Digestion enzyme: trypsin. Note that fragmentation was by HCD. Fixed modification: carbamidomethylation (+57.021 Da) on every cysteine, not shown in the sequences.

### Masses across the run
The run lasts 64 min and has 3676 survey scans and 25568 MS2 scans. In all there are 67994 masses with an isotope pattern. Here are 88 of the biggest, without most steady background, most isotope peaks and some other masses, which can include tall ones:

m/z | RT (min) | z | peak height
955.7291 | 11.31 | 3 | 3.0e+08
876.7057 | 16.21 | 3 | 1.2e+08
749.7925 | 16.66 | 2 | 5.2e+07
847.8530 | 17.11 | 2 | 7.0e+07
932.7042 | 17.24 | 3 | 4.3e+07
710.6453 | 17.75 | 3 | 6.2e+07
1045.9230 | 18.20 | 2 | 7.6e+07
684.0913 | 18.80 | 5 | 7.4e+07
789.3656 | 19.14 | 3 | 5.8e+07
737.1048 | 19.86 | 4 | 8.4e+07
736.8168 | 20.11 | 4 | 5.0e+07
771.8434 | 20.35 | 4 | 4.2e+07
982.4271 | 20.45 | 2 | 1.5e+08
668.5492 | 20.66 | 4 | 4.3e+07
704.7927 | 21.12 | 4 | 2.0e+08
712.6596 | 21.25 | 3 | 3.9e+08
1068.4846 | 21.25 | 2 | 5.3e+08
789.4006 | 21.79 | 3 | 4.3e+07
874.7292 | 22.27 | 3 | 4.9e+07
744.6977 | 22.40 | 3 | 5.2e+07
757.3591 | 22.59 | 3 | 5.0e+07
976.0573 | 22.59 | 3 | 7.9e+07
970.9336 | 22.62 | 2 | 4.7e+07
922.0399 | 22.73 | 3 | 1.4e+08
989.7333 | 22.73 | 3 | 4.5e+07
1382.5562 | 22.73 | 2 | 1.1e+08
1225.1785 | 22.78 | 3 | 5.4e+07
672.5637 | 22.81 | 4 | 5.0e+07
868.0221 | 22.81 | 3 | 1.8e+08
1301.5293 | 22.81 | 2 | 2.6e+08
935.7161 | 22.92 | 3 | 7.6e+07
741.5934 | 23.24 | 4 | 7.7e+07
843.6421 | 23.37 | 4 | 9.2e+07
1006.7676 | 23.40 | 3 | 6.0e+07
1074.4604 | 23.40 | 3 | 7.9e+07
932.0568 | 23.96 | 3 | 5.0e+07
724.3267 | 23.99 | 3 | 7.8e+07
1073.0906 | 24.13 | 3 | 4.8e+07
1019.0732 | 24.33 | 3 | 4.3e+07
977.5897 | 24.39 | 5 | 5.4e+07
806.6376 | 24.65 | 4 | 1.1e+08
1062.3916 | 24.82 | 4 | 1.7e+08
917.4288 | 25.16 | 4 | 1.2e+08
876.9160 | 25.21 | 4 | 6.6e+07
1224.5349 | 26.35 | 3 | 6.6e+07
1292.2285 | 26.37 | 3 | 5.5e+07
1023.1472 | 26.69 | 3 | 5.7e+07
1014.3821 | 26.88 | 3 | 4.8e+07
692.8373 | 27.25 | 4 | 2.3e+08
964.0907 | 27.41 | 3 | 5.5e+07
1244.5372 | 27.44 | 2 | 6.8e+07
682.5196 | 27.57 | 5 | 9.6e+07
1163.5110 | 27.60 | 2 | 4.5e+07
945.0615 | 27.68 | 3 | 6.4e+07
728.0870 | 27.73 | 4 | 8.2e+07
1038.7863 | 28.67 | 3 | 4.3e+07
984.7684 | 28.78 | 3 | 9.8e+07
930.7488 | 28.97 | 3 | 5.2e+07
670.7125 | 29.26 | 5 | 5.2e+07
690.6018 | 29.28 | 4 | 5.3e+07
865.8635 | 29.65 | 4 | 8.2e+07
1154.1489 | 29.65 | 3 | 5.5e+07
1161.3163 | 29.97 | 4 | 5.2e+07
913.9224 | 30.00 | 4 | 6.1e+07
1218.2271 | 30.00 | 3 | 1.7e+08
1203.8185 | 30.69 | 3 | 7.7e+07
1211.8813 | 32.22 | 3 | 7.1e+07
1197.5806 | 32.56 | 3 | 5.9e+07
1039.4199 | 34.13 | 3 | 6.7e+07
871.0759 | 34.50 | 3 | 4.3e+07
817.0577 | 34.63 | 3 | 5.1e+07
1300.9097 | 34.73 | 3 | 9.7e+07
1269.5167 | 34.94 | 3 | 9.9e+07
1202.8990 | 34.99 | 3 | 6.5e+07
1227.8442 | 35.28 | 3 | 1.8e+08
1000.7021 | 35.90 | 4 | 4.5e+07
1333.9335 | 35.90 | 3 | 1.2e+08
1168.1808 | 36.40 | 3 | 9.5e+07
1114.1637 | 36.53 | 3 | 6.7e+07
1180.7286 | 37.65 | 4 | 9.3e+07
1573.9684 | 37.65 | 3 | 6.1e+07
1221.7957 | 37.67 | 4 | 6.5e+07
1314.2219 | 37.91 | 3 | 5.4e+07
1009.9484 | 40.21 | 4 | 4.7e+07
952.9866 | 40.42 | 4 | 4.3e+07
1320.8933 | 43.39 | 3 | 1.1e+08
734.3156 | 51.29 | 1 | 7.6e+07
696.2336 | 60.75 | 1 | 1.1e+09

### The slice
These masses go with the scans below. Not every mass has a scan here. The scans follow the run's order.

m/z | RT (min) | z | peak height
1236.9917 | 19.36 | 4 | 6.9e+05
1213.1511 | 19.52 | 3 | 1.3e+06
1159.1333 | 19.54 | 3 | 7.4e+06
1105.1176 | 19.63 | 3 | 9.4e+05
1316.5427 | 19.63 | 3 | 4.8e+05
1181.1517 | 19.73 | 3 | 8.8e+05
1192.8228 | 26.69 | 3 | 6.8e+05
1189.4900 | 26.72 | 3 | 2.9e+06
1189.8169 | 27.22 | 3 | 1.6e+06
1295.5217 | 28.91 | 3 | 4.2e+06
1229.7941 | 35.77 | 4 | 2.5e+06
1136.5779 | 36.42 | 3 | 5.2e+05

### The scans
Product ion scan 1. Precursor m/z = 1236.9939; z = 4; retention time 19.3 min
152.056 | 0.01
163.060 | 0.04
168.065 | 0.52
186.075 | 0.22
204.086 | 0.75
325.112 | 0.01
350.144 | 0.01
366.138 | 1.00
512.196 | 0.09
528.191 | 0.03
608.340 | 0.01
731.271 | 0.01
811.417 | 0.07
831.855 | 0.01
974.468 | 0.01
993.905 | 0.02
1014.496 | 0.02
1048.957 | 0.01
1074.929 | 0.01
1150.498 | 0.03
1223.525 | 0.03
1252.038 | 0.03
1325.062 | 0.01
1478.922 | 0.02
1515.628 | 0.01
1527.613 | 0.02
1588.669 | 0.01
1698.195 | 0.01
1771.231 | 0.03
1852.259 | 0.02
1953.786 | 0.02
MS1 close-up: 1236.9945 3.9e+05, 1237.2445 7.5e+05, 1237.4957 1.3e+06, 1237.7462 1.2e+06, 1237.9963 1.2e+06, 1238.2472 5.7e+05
Identified fragments: no ion series assigned
Peptide: unassigned

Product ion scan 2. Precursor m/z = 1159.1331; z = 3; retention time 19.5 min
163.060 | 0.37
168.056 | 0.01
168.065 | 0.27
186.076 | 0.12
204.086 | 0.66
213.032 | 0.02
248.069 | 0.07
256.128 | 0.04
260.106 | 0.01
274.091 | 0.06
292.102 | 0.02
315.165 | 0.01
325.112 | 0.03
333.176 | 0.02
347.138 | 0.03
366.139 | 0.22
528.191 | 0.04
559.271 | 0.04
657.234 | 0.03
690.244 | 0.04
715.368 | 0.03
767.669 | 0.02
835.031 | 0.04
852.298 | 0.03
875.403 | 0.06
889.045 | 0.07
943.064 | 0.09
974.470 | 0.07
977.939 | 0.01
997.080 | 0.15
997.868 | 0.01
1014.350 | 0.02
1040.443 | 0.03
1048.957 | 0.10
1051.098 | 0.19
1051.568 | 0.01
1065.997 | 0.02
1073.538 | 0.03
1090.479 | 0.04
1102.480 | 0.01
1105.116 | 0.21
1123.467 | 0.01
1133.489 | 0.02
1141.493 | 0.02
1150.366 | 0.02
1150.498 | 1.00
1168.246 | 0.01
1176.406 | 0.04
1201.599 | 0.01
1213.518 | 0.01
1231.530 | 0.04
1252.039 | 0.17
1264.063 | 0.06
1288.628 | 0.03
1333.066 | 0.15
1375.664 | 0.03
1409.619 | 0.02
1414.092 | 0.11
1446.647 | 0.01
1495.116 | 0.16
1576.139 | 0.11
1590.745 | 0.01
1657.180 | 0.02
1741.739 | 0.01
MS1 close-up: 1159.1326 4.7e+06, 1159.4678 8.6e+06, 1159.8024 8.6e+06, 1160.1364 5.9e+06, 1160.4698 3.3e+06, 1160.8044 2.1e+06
Identified fragments: y3 +EGK at 333.176 | y5 +PE at 559.271 | y6 +R at 715.368 | y7 +C at 875.403 | y8 +V at 974.470 | y9 +V at 1073.538 | y10 +Q at 1201.599 | y11 +S at 1288.628 | y12 +S at 1375.664 | y14 +TN at 1590.745 | b2 +SC at 248.069 | b3 +V at 347.138 | y3-H2O at 315.165 | HexNAc-2H2O at 168.065 | HexNAc-H2O at 186.076 | HexNAc at 204.086 | HexHexNAc at 366.139 | Hex2HexNAc at 528.191 | Y2(3+) at 835.031 | Y3(3+) at 889.045 | Y4(3+) at 943.064 | Y5(3+) at 997.080 | Y0(2+) at 1048.957 | Y1(2+) at 1150.498 | Y2(2+) at 1252.039 | Y3(2+) at 1333.066 | Y4(2+) at 1414.092 | Y5(2+) at 1495.116 | internal CV at 260.106
Peptide: SCVCTNSSQVVCRPEEGK plus an N-glycan near 1378 Da; its composition is open
Match confidence: good
Other candidates: none found

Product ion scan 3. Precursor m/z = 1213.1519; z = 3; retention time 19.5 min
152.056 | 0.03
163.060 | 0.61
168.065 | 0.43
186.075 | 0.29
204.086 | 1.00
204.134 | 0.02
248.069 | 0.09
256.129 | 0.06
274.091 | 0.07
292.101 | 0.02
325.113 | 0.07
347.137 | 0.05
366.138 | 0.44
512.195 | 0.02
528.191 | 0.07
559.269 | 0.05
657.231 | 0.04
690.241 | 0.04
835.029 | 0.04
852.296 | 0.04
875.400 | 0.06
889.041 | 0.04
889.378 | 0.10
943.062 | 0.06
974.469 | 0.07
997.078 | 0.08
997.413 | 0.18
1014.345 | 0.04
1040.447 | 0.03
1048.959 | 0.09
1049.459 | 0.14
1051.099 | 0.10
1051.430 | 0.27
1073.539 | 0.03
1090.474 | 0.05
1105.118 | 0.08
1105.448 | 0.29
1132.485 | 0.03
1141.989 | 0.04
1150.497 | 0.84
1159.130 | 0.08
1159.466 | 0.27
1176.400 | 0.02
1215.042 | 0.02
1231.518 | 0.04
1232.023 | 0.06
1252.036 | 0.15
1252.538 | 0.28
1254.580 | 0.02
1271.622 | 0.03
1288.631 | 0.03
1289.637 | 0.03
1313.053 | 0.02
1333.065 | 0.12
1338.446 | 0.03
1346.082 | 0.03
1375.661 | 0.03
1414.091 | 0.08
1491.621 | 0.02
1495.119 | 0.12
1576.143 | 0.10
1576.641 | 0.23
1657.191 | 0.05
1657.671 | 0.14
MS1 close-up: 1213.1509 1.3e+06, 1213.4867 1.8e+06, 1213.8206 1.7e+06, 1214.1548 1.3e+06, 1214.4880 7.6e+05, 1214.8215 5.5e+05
Identified fragments: y2 +GK at 204.134 | y5 +PEE at 559.269 | y7 +CR at 875.400 | y8 +V at 974.469 | y9 +V at 1073.539 | y11 +SQ at 1288.631 | y12 +S at 1375.661 | b2 +SC at 248.069 | b3 +V at 347.137 | HexNAc-2H2O at 168.065 | HexNAc-H2O at 186.075 | HexNAc at 204.086 | HexHexNAc at 366.138 | Hex2HexNAc at 528.191 | Y2(3+) at 835.029 | Y3(3+) at 889.041 | Y4(3+) at 943.062 | Y5(3+) at 997.078 | Y0(2+) at 1048.959 | Y1(2+) at 1150.497 | Y2(2+) at 1252.036 | Y3(2+) at 1333.065 | Y4(2+) at 1414.091 | Y5(2+) at 1495.119 | Y3(3+) 13C at 889.378 | Y5(3+) 13C at 997.413 | Y0(2+) 13C at 1049.459 | Y2(2+) 13C at 1252.538 | y11 13C at 1289.637
Peptide: SCVCTNSSQVVCRPEEGK carrying about 1541 Da of N-glycan of unsettled composition
Match confidence: good
Other candidates: none found

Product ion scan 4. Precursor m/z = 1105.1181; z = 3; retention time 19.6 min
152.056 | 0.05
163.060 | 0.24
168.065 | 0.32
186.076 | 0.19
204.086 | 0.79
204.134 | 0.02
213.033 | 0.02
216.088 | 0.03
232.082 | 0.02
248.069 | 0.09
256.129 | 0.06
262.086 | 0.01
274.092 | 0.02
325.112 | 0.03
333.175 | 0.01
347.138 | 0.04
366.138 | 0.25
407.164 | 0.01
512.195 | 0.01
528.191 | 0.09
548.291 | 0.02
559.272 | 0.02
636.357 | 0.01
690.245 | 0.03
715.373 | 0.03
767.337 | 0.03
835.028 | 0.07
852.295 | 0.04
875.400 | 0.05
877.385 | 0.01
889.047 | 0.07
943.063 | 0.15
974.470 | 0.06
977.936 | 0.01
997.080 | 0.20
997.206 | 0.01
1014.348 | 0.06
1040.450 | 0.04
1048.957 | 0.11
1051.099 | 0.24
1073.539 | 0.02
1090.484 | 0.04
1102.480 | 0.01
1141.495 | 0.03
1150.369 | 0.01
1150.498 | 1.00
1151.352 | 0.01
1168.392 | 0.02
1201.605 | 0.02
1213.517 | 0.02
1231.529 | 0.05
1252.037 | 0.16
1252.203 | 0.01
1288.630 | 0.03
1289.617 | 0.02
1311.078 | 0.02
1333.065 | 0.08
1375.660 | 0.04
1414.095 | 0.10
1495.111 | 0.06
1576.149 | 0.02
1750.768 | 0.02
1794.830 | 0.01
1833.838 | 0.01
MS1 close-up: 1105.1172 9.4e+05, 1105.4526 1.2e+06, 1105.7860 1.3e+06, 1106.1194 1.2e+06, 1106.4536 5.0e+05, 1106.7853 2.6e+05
Identified fragments: y2 +GK at 204.134 | y3 +E at 333.175 | y5 +PE at 559.272 | y6 +R at 715.373 | y7 +C at 875.400 | y8 +V at 974.470 | y9 +V at 1073.539 | y10 +Q at 1201.605 | y11 +S at 1288.630 | y12 +S at 1375.660 | y15 +CTN at 1750.768 | b2 +SC at 248.069 | b3 +V at 347.138 | HexNAc-2H2O at 168.065 | HexNAc-H2O at 186.076 | HexNAc at 204.086 | HexHexNAc at 366.138 | Hex2HexNAc at 528.191 | Y1(3+) at 767.337 | Y2(3+) at 835.028 | Y3(3+) at 889.047 | Y4(3+) at 943.063 | Y5(3+) at 997.080 | Y0(2+) at 1048.957 | Y1(2+) at 1150.498 | Y2(2+) at 1252.037 | Y3(2+) at 1333.065 | Y4(2+) at 1414.095 | Y5(2+) at 1495.111 | internal CT at 262.086
Peptide: SCVCTNSSQVVCRPEEGK, glycosylated (about 1216 Da of glycan, composition uncertain)
Match confidence: good
Other candidates: none found

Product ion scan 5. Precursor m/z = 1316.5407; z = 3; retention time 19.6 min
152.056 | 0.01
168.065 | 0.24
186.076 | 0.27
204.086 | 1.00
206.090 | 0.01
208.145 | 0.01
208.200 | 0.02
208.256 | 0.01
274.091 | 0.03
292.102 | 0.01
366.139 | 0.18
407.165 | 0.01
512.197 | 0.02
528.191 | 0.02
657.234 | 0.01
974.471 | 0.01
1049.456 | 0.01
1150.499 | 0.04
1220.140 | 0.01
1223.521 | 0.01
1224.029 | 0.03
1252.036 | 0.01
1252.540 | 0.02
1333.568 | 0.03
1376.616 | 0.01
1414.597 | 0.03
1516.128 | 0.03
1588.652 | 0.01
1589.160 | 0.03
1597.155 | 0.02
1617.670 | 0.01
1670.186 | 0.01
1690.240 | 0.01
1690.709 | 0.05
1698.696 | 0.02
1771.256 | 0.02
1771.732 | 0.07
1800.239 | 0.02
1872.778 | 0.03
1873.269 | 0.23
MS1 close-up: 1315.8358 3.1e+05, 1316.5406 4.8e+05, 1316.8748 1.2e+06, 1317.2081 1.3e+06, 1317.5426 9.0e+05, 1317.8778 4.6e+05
Identified fragments: no ion series assigned
Peptide: not identified

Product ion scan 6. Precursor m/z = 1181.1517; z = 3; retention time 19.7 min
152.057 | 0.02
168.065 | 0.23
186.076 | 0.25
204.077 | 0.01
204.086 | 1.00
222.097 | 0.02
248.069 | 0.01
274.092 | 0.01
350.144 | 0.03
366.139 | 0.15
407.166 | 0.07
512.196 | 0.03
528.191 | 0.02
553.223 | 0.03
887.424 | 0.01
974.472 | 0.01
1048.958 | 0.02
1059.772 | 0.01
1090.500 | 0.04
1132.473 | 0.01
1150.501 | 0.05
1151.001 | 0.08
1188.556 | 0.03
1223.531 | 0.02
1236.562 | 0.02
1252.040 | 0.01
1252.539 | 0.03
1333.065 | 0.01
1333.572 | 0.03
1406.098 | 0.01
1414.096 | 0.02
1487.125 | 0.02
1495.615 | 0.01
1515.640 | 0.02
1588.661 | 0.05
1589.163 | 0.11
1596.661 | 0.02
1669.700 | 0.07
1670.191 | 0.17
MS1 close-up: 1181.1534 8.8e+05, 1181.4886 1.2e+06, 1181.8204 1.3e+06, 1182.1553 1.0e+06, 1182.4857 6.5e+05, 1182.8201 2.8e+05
Identified fragments: no ion series assigned
Peptide: not identified

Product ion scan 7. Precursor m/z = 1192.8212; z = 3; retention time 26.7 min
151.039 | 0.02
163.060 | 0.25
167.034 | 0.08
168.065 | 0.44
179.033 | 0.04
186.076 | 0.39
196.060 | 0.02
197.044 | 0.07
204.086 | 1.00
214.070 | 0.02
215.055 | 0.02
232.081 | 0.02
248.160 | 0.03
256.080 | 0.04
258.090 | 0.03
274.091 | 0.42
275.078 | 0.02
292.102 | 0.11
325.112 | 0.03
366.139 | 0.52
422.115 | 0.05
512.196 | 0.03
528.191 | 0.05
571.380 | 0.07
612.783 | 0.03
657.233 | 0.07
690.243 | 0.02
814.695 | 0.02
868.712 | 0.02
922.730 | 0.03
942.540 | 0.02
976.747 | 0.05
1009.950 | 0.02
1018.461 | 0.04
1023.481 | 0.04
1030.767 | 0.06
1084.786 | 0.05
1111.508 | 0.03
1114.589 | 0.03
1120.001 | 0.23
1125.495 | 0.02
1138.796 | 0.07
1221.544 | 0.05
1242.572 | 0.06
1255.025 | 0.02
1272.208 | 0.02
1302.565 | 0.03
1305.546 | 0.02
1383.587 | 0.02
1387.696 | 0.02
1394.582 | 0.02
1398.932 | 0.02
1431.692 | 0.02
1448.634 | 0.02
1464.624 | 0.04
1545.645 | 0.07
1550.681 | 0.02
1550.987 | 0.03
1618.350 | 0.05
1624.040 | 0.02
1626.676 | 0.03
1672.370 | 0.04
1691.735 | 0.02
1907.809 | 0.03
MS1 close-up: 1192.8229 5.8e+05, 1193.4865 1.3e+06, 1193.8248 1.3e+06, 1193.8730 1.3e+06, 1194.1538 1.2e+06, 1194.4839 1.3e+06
Identified fragments: y2 +TK at 248.160 | y5 +PLI at 571.380 | y8 +SFH at 942.540 | y10 +GD at 1114.589 | y13 +GTD at 1387.696 | b2 +CN at 275.078 | b3 +M[+15.9949] at 422.115 | HexNAc-2H2O at 168.065 | HexNAc-H2O at 186.076 | HexNAc at 204.086 | HexHexNAc at 366.139 | Hex2HexNAc at 528.191 | Y2(3+) at 814.695 | Y3(3+) at 868.712 | Y4(3+) at 922.730 | Y5(3+) at 976.747 | Y0(2+) at 1018.461 | Y1(2+) at 1120.001 | Y2(2+) at 1221.544 | Y3(2+) at 1302.565 | Y4(2+) at 1383.587 | Y5(2+) at 1464.624
Peptide: CNM[+15.9949]INGTDGDSFHPLITK plus an N-glycan near 1541 Da; its composition is open
Match confidence: good
Other candidates: none found

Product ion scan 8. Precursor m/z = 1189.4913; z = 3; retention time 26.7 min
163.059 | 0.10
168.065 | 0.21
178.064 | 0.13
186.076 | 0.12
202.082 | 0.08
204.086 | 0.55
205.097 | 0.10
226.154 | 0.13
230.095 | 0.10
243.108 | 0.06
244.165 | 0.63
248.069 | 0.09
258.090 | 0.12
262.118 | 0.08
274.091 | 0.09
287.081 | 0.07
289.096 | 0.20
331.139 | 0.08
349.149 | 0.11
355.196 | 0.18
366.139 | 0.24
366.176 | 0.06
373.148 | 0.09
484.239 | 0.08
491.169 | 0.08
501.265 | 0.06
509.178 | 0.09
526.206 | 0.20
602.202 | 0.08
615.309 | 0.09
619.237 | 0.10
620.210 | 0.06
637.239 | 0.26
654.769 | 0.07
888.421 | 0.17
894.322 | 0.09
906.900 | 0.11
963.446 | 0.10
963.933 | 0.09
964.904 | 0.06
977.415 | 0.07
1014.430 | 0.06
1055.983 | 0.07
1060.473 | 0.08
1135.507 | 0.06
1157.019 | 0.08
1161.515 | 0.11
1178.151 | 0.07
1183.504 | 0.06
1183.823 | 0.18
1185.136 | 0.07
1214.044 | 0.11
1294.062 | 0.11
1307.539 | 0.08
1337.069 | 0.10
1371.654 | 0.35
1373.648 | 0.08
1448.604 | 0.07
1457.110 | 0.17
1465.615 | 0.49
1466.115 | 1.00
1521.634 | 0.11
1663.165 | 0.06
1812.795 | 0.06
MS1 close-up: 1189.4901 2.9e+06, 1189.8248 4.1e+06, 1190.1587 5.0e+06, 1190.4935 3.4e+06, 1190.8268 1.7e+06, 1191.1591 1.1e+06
Identified fragments: y2 +PK at 244.165 | y4 +QE at 501.265 | y5 +N at 615.309 | y7 +CI at 888.421 | y9 +GD at 1060.473 | y10 +T at 1161.515 | y12 +PL at 1371.654 | y16 at 1812.795 | y16(2+) at 906.900 | y17(2+) +L at 963.446 | y19(2+) +GQ at 1055.983 | y24(2+) at 1337.069 | y26(2+) +PC at 1465.615 | b2 +FG at 205.097 | b3 +G at 262.118 | b4 +S at 349.149 | b5 +C at 509.178 | b6 +Q at 637.239 | b8 +PC at 894.322 | y2-H2O at 226.154 | y3-H2O at 355.196 | y4-NH3 at 484.239 | y26-NH3(2+) at 1457.110 | b4-H2O at 331.139 | b5-H2O at 491.169 | b6-NH3 at 620.210 | p-NH3(3+) at 1183.823 | internal NS at 202.082 | internal PC-CO at 230.095 | internal NQ at 243.108 | internal SC at 248.069 | internal PC at 258.090 | internal CQ at 289.096 | internal NSNG at 373.148 | y26(2+) 13C at 1466.115
Peptide: FGGSCQPCSCNSNGQLGSCHPLTGDCINQEPK
Match confidence: firm
Other candidates: none found

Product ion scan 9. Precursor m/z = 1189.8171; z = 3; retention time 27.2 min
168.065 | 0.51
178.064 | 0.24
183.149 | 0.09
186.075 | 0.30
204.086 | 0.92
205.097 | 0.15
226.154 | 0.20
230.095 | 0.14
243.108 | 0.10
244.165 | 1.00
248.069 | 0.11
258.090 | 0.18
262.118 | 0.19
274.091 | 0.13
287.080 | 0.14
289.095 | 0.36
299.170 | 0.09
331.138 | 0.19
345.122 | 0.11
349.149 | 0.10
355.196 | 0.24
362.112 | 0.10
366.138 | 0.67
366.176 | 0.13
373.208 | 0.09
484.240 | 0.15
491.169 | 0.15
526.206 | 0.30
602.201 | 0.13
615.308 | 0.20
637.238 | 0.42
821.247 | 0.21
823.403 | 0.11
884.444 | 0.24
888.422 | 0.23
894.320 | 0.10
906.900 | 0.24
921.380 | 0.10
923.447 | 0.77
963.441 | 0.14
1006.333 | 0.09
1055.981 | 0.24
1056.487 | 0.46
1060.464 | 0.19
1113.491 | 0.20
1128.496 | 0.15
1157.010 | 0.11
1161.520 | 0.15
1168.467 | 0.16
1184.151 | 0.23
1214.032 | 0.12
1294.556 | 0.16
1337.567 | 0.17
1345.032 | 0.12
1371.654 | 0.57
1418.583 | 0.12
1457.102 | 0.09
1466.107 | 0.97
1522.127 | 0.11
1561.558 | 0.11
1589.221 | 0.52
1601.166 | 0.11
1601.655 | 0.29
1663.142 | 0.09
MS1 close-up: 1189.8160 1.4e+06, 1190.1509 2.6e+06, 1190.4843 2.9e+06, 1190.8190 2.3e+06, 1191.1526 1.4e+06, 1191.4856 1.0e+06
Compared with scan 8, this peptide measures about 0.98 Da heavier. Recurring here: scan 8's y5, y7, y9, y10, y12, y16(2+), y17(2+) and y19(2+). Shifted by that mass, divided by the ion's charge: that scan's y24(2+) to 1337.567, y26(2+) to 1466.107.
Identified fragments: y2 +PK at 244.165 | y3 +E at 373.208 | y5 +NQ at 615.308 | y7 +CI at 888.422 | y9 +GD at 1060.464 | y10 +T at 1161.520 | y12 +PL at 1371.654 | y16(2+) at 906.900 | y17(2+) +L at 963.441 | y19(2+) +GQ at 1055.981 | y20(2+) +N[+0.9840] at 1113.491 | y21(2+) +S at 1157.010 | y22(2+) +N at 1214.032 | y24(2+) +SC at 1337.567 | y26(2+) +PC at 1466.107 | b2 +FG at 205.097 | b3 +G at 262.118 | b4 +S at 349.149 | b6 +CQ at 637.238 | b8 +PC at 894.320 | y2-H2O at 226.154 | y3-H2O at 355.196 | y4-NH3 at 484.240 | y26-H2O(2+) at 1457.102 | b4-H2O at 331.138 | b5-H2O at 491.169 | p-NH3(3+) at 1184.151 | internal PC-CO at 230.095 | internal NQ at 243.108 | internal SC at 248.069 | internal PC at 258.090 | internal CQ at 289.095 | internal GQL at 299.170 | internal PCS at 345.122 | internal SCN at 362.112 | y19(2+) 13C at 1056.487
Peptide: FGGSCQPCSCNSN[+0.9840]GQLGSCHPLTGDCINQEPK
Match confidence: firm
Other candidates: none found

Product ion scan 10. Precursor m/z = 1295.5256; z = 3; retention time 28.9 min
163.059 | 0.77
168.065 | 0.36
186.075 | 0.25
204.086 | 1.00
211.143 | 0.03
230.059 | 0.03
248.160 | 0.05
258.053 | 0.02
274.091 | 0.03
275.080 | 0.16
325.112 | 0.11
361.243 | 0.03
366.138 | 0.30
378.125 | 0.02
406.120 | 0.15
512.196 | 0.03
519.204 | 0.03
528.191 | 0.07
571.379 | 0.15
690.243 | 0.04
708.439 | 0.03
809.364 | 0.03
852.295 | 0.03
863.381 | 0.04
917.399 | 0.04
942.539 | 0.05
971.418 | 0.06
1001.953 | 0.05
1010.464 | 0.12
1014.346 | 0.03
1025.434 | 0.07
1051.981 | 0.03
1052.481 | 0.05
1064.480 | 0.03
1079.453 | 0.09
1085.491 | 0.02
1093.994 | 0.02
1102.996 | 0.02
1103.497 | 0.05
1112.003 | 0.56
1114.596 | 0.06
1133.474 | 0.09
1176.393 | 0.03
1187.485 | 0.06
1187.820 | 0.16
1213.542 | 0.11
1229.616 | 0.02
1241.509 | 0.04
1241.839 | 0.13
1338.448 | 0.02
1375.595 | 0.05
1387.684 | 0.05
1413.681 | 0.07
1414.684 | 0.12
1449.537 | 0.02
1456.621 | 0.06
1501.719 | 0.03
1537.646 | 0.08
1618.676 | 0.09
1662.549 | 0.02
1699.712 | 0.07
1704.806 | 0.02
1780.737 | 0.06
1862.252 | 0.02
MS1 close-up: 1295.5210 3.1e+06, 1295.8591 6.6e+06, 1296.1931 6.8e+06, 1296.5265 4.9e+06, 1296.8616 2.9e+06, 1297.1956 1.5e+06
Identified fragments: y2 +TK at 248.160 | y3 +I at 361.243 | y5 +PL at 571.379 | y6 +H at 708.439 | y8 +SF at 942.539 | y10 +GD at 1114.596 | y11 +D at 1229.616 | y13 +GT at 1387.684 | y14 +N at 1501.719 | b2 +CN at 275.080 | b3 +M at 406.120 | b4 +I at 519.204 | b13 at 1449.537 | b2-NH3 at 258.053 | a3 at 378.125 | HexNAc-2H2O at 168.065 | HexNAc-H2O at 186.075 | HexNAc at 204.086 | HexHexNAc at 366.138 | Hex2HexNAc at 528.191 | Y2(3+) at 809.364 | Y3(3+) at 863.381 | Y4(3+) at 917.399 | Y5(3+) at 971.418 | Y0(2+) at 1010.464 | Y1(2+) at 1112.003 | Y2(2+) at 1213.542 | Y4(2+) at 1375.595 | Y5(2+) at 1456.621 | internal PL at 211.143
Peptide: CNMINGTDGDSFHPLITK carrying about 1865 Da of N-glycan of unsettled composition
Match confidence: good
Other candidates: none found

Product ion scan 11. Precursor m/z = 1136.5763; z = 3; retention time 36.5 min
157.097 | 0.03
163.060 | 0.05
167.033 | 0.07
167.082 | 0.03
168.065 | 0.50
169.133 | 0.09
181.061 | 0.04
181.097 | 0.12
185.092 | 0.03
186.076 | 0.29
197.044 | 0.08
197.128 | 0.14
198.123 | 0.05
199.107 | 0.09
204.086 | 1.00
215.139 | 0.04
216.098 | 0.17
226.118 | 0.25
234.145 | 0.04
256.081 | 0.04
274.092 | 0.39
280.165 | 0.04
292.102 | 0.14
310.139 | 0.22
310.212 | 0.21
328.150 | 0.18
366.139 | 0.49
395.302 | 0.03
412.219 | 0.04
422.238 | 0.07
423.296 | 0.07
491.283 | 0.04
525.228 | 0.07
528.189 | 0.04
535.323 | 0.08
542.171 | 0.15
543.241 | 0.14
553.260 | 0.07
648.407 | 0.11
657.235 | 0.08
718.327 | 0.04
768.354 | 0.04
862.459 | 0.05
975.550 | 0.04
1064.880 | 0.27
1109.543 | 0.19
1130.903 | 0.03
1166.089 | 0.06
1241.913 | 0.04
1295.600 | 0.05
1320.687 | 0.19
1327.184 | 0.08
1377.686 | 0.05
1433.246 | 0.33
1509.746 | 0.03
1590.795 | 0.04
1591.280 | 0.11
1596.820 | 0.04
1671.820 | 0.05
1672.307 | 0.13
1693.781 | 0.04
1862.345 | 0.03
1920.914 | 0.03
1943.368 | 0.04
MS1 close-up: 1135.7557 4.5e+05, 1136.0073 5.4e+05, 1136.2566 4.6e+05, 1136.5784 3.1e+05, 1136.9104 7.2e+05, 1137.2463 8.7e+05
Identified fragments: y2 +SK at 234.145 | y5 +GSL at 491.283 | y8 +EEI at 862.459 | y13 at 1377.686 | y16 +NSD at 1693.781 | y18 +NI at 1920.914 | y21(2+) +PSI at 1109.543 | y22(2+) +I at 1166.089 | y25(2+) +PVL at 1320.687 | y27(2+) +PQ at 1433.246 | y30(2+) +PTE at 1596.820 | y30(3+) at 1064.880 | b2 +SQ at 216.098 | b5 +PTE at 543.241 | b7 +PQ at 768.354 | b5-H2O at 525.228 | p-NH3(3+) at 1130.903
Peptide: SQPTEPQPVLIPSININSDSGENKEEIGSLSK
Match confidence: good
Other candidates: none found

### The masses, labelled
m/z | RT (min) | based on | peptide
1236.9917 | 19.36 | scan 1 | not assigned
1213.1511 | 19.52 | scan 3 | SCVCTNSSQVVCRPEEGK plus an N-glycan near 1541 Da; its composition is open
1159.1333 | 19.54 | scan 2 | SCVCTNSSQVVCRPEEGK, glycosylated (about 1378 Da of glycan, composition uncertain)
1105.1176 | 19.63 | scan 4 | SCVCTNSSQVVCRPEEGK, glycosylated (about 1216 Da of glycan, composition uncertain)
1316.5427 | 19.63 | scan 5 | not assigned
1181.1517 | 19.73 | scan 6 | not assigned
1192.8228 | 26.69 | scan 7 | CNM[+15.9949]INGTDGDSFHPLITK with an N-glycan of about 1541 Da, composition not settled
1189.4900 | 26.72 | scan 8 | FGGSCQPCSCNSNGQLGSCHPLTGDCINQEPK
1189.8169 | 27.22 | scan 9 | FGGSCQPCSCNSN[+0.9840]GQLGSCHPLTGDCINQEPK
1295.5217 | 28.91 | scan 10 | CNMINGTDGDSFHPLITK plus an N-glycan near 1865 Da; its composition is open
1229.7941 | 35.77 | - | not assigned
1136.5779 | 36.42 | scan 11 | SQPTEPQPVLIPSININSDSGENKEEIGSLSK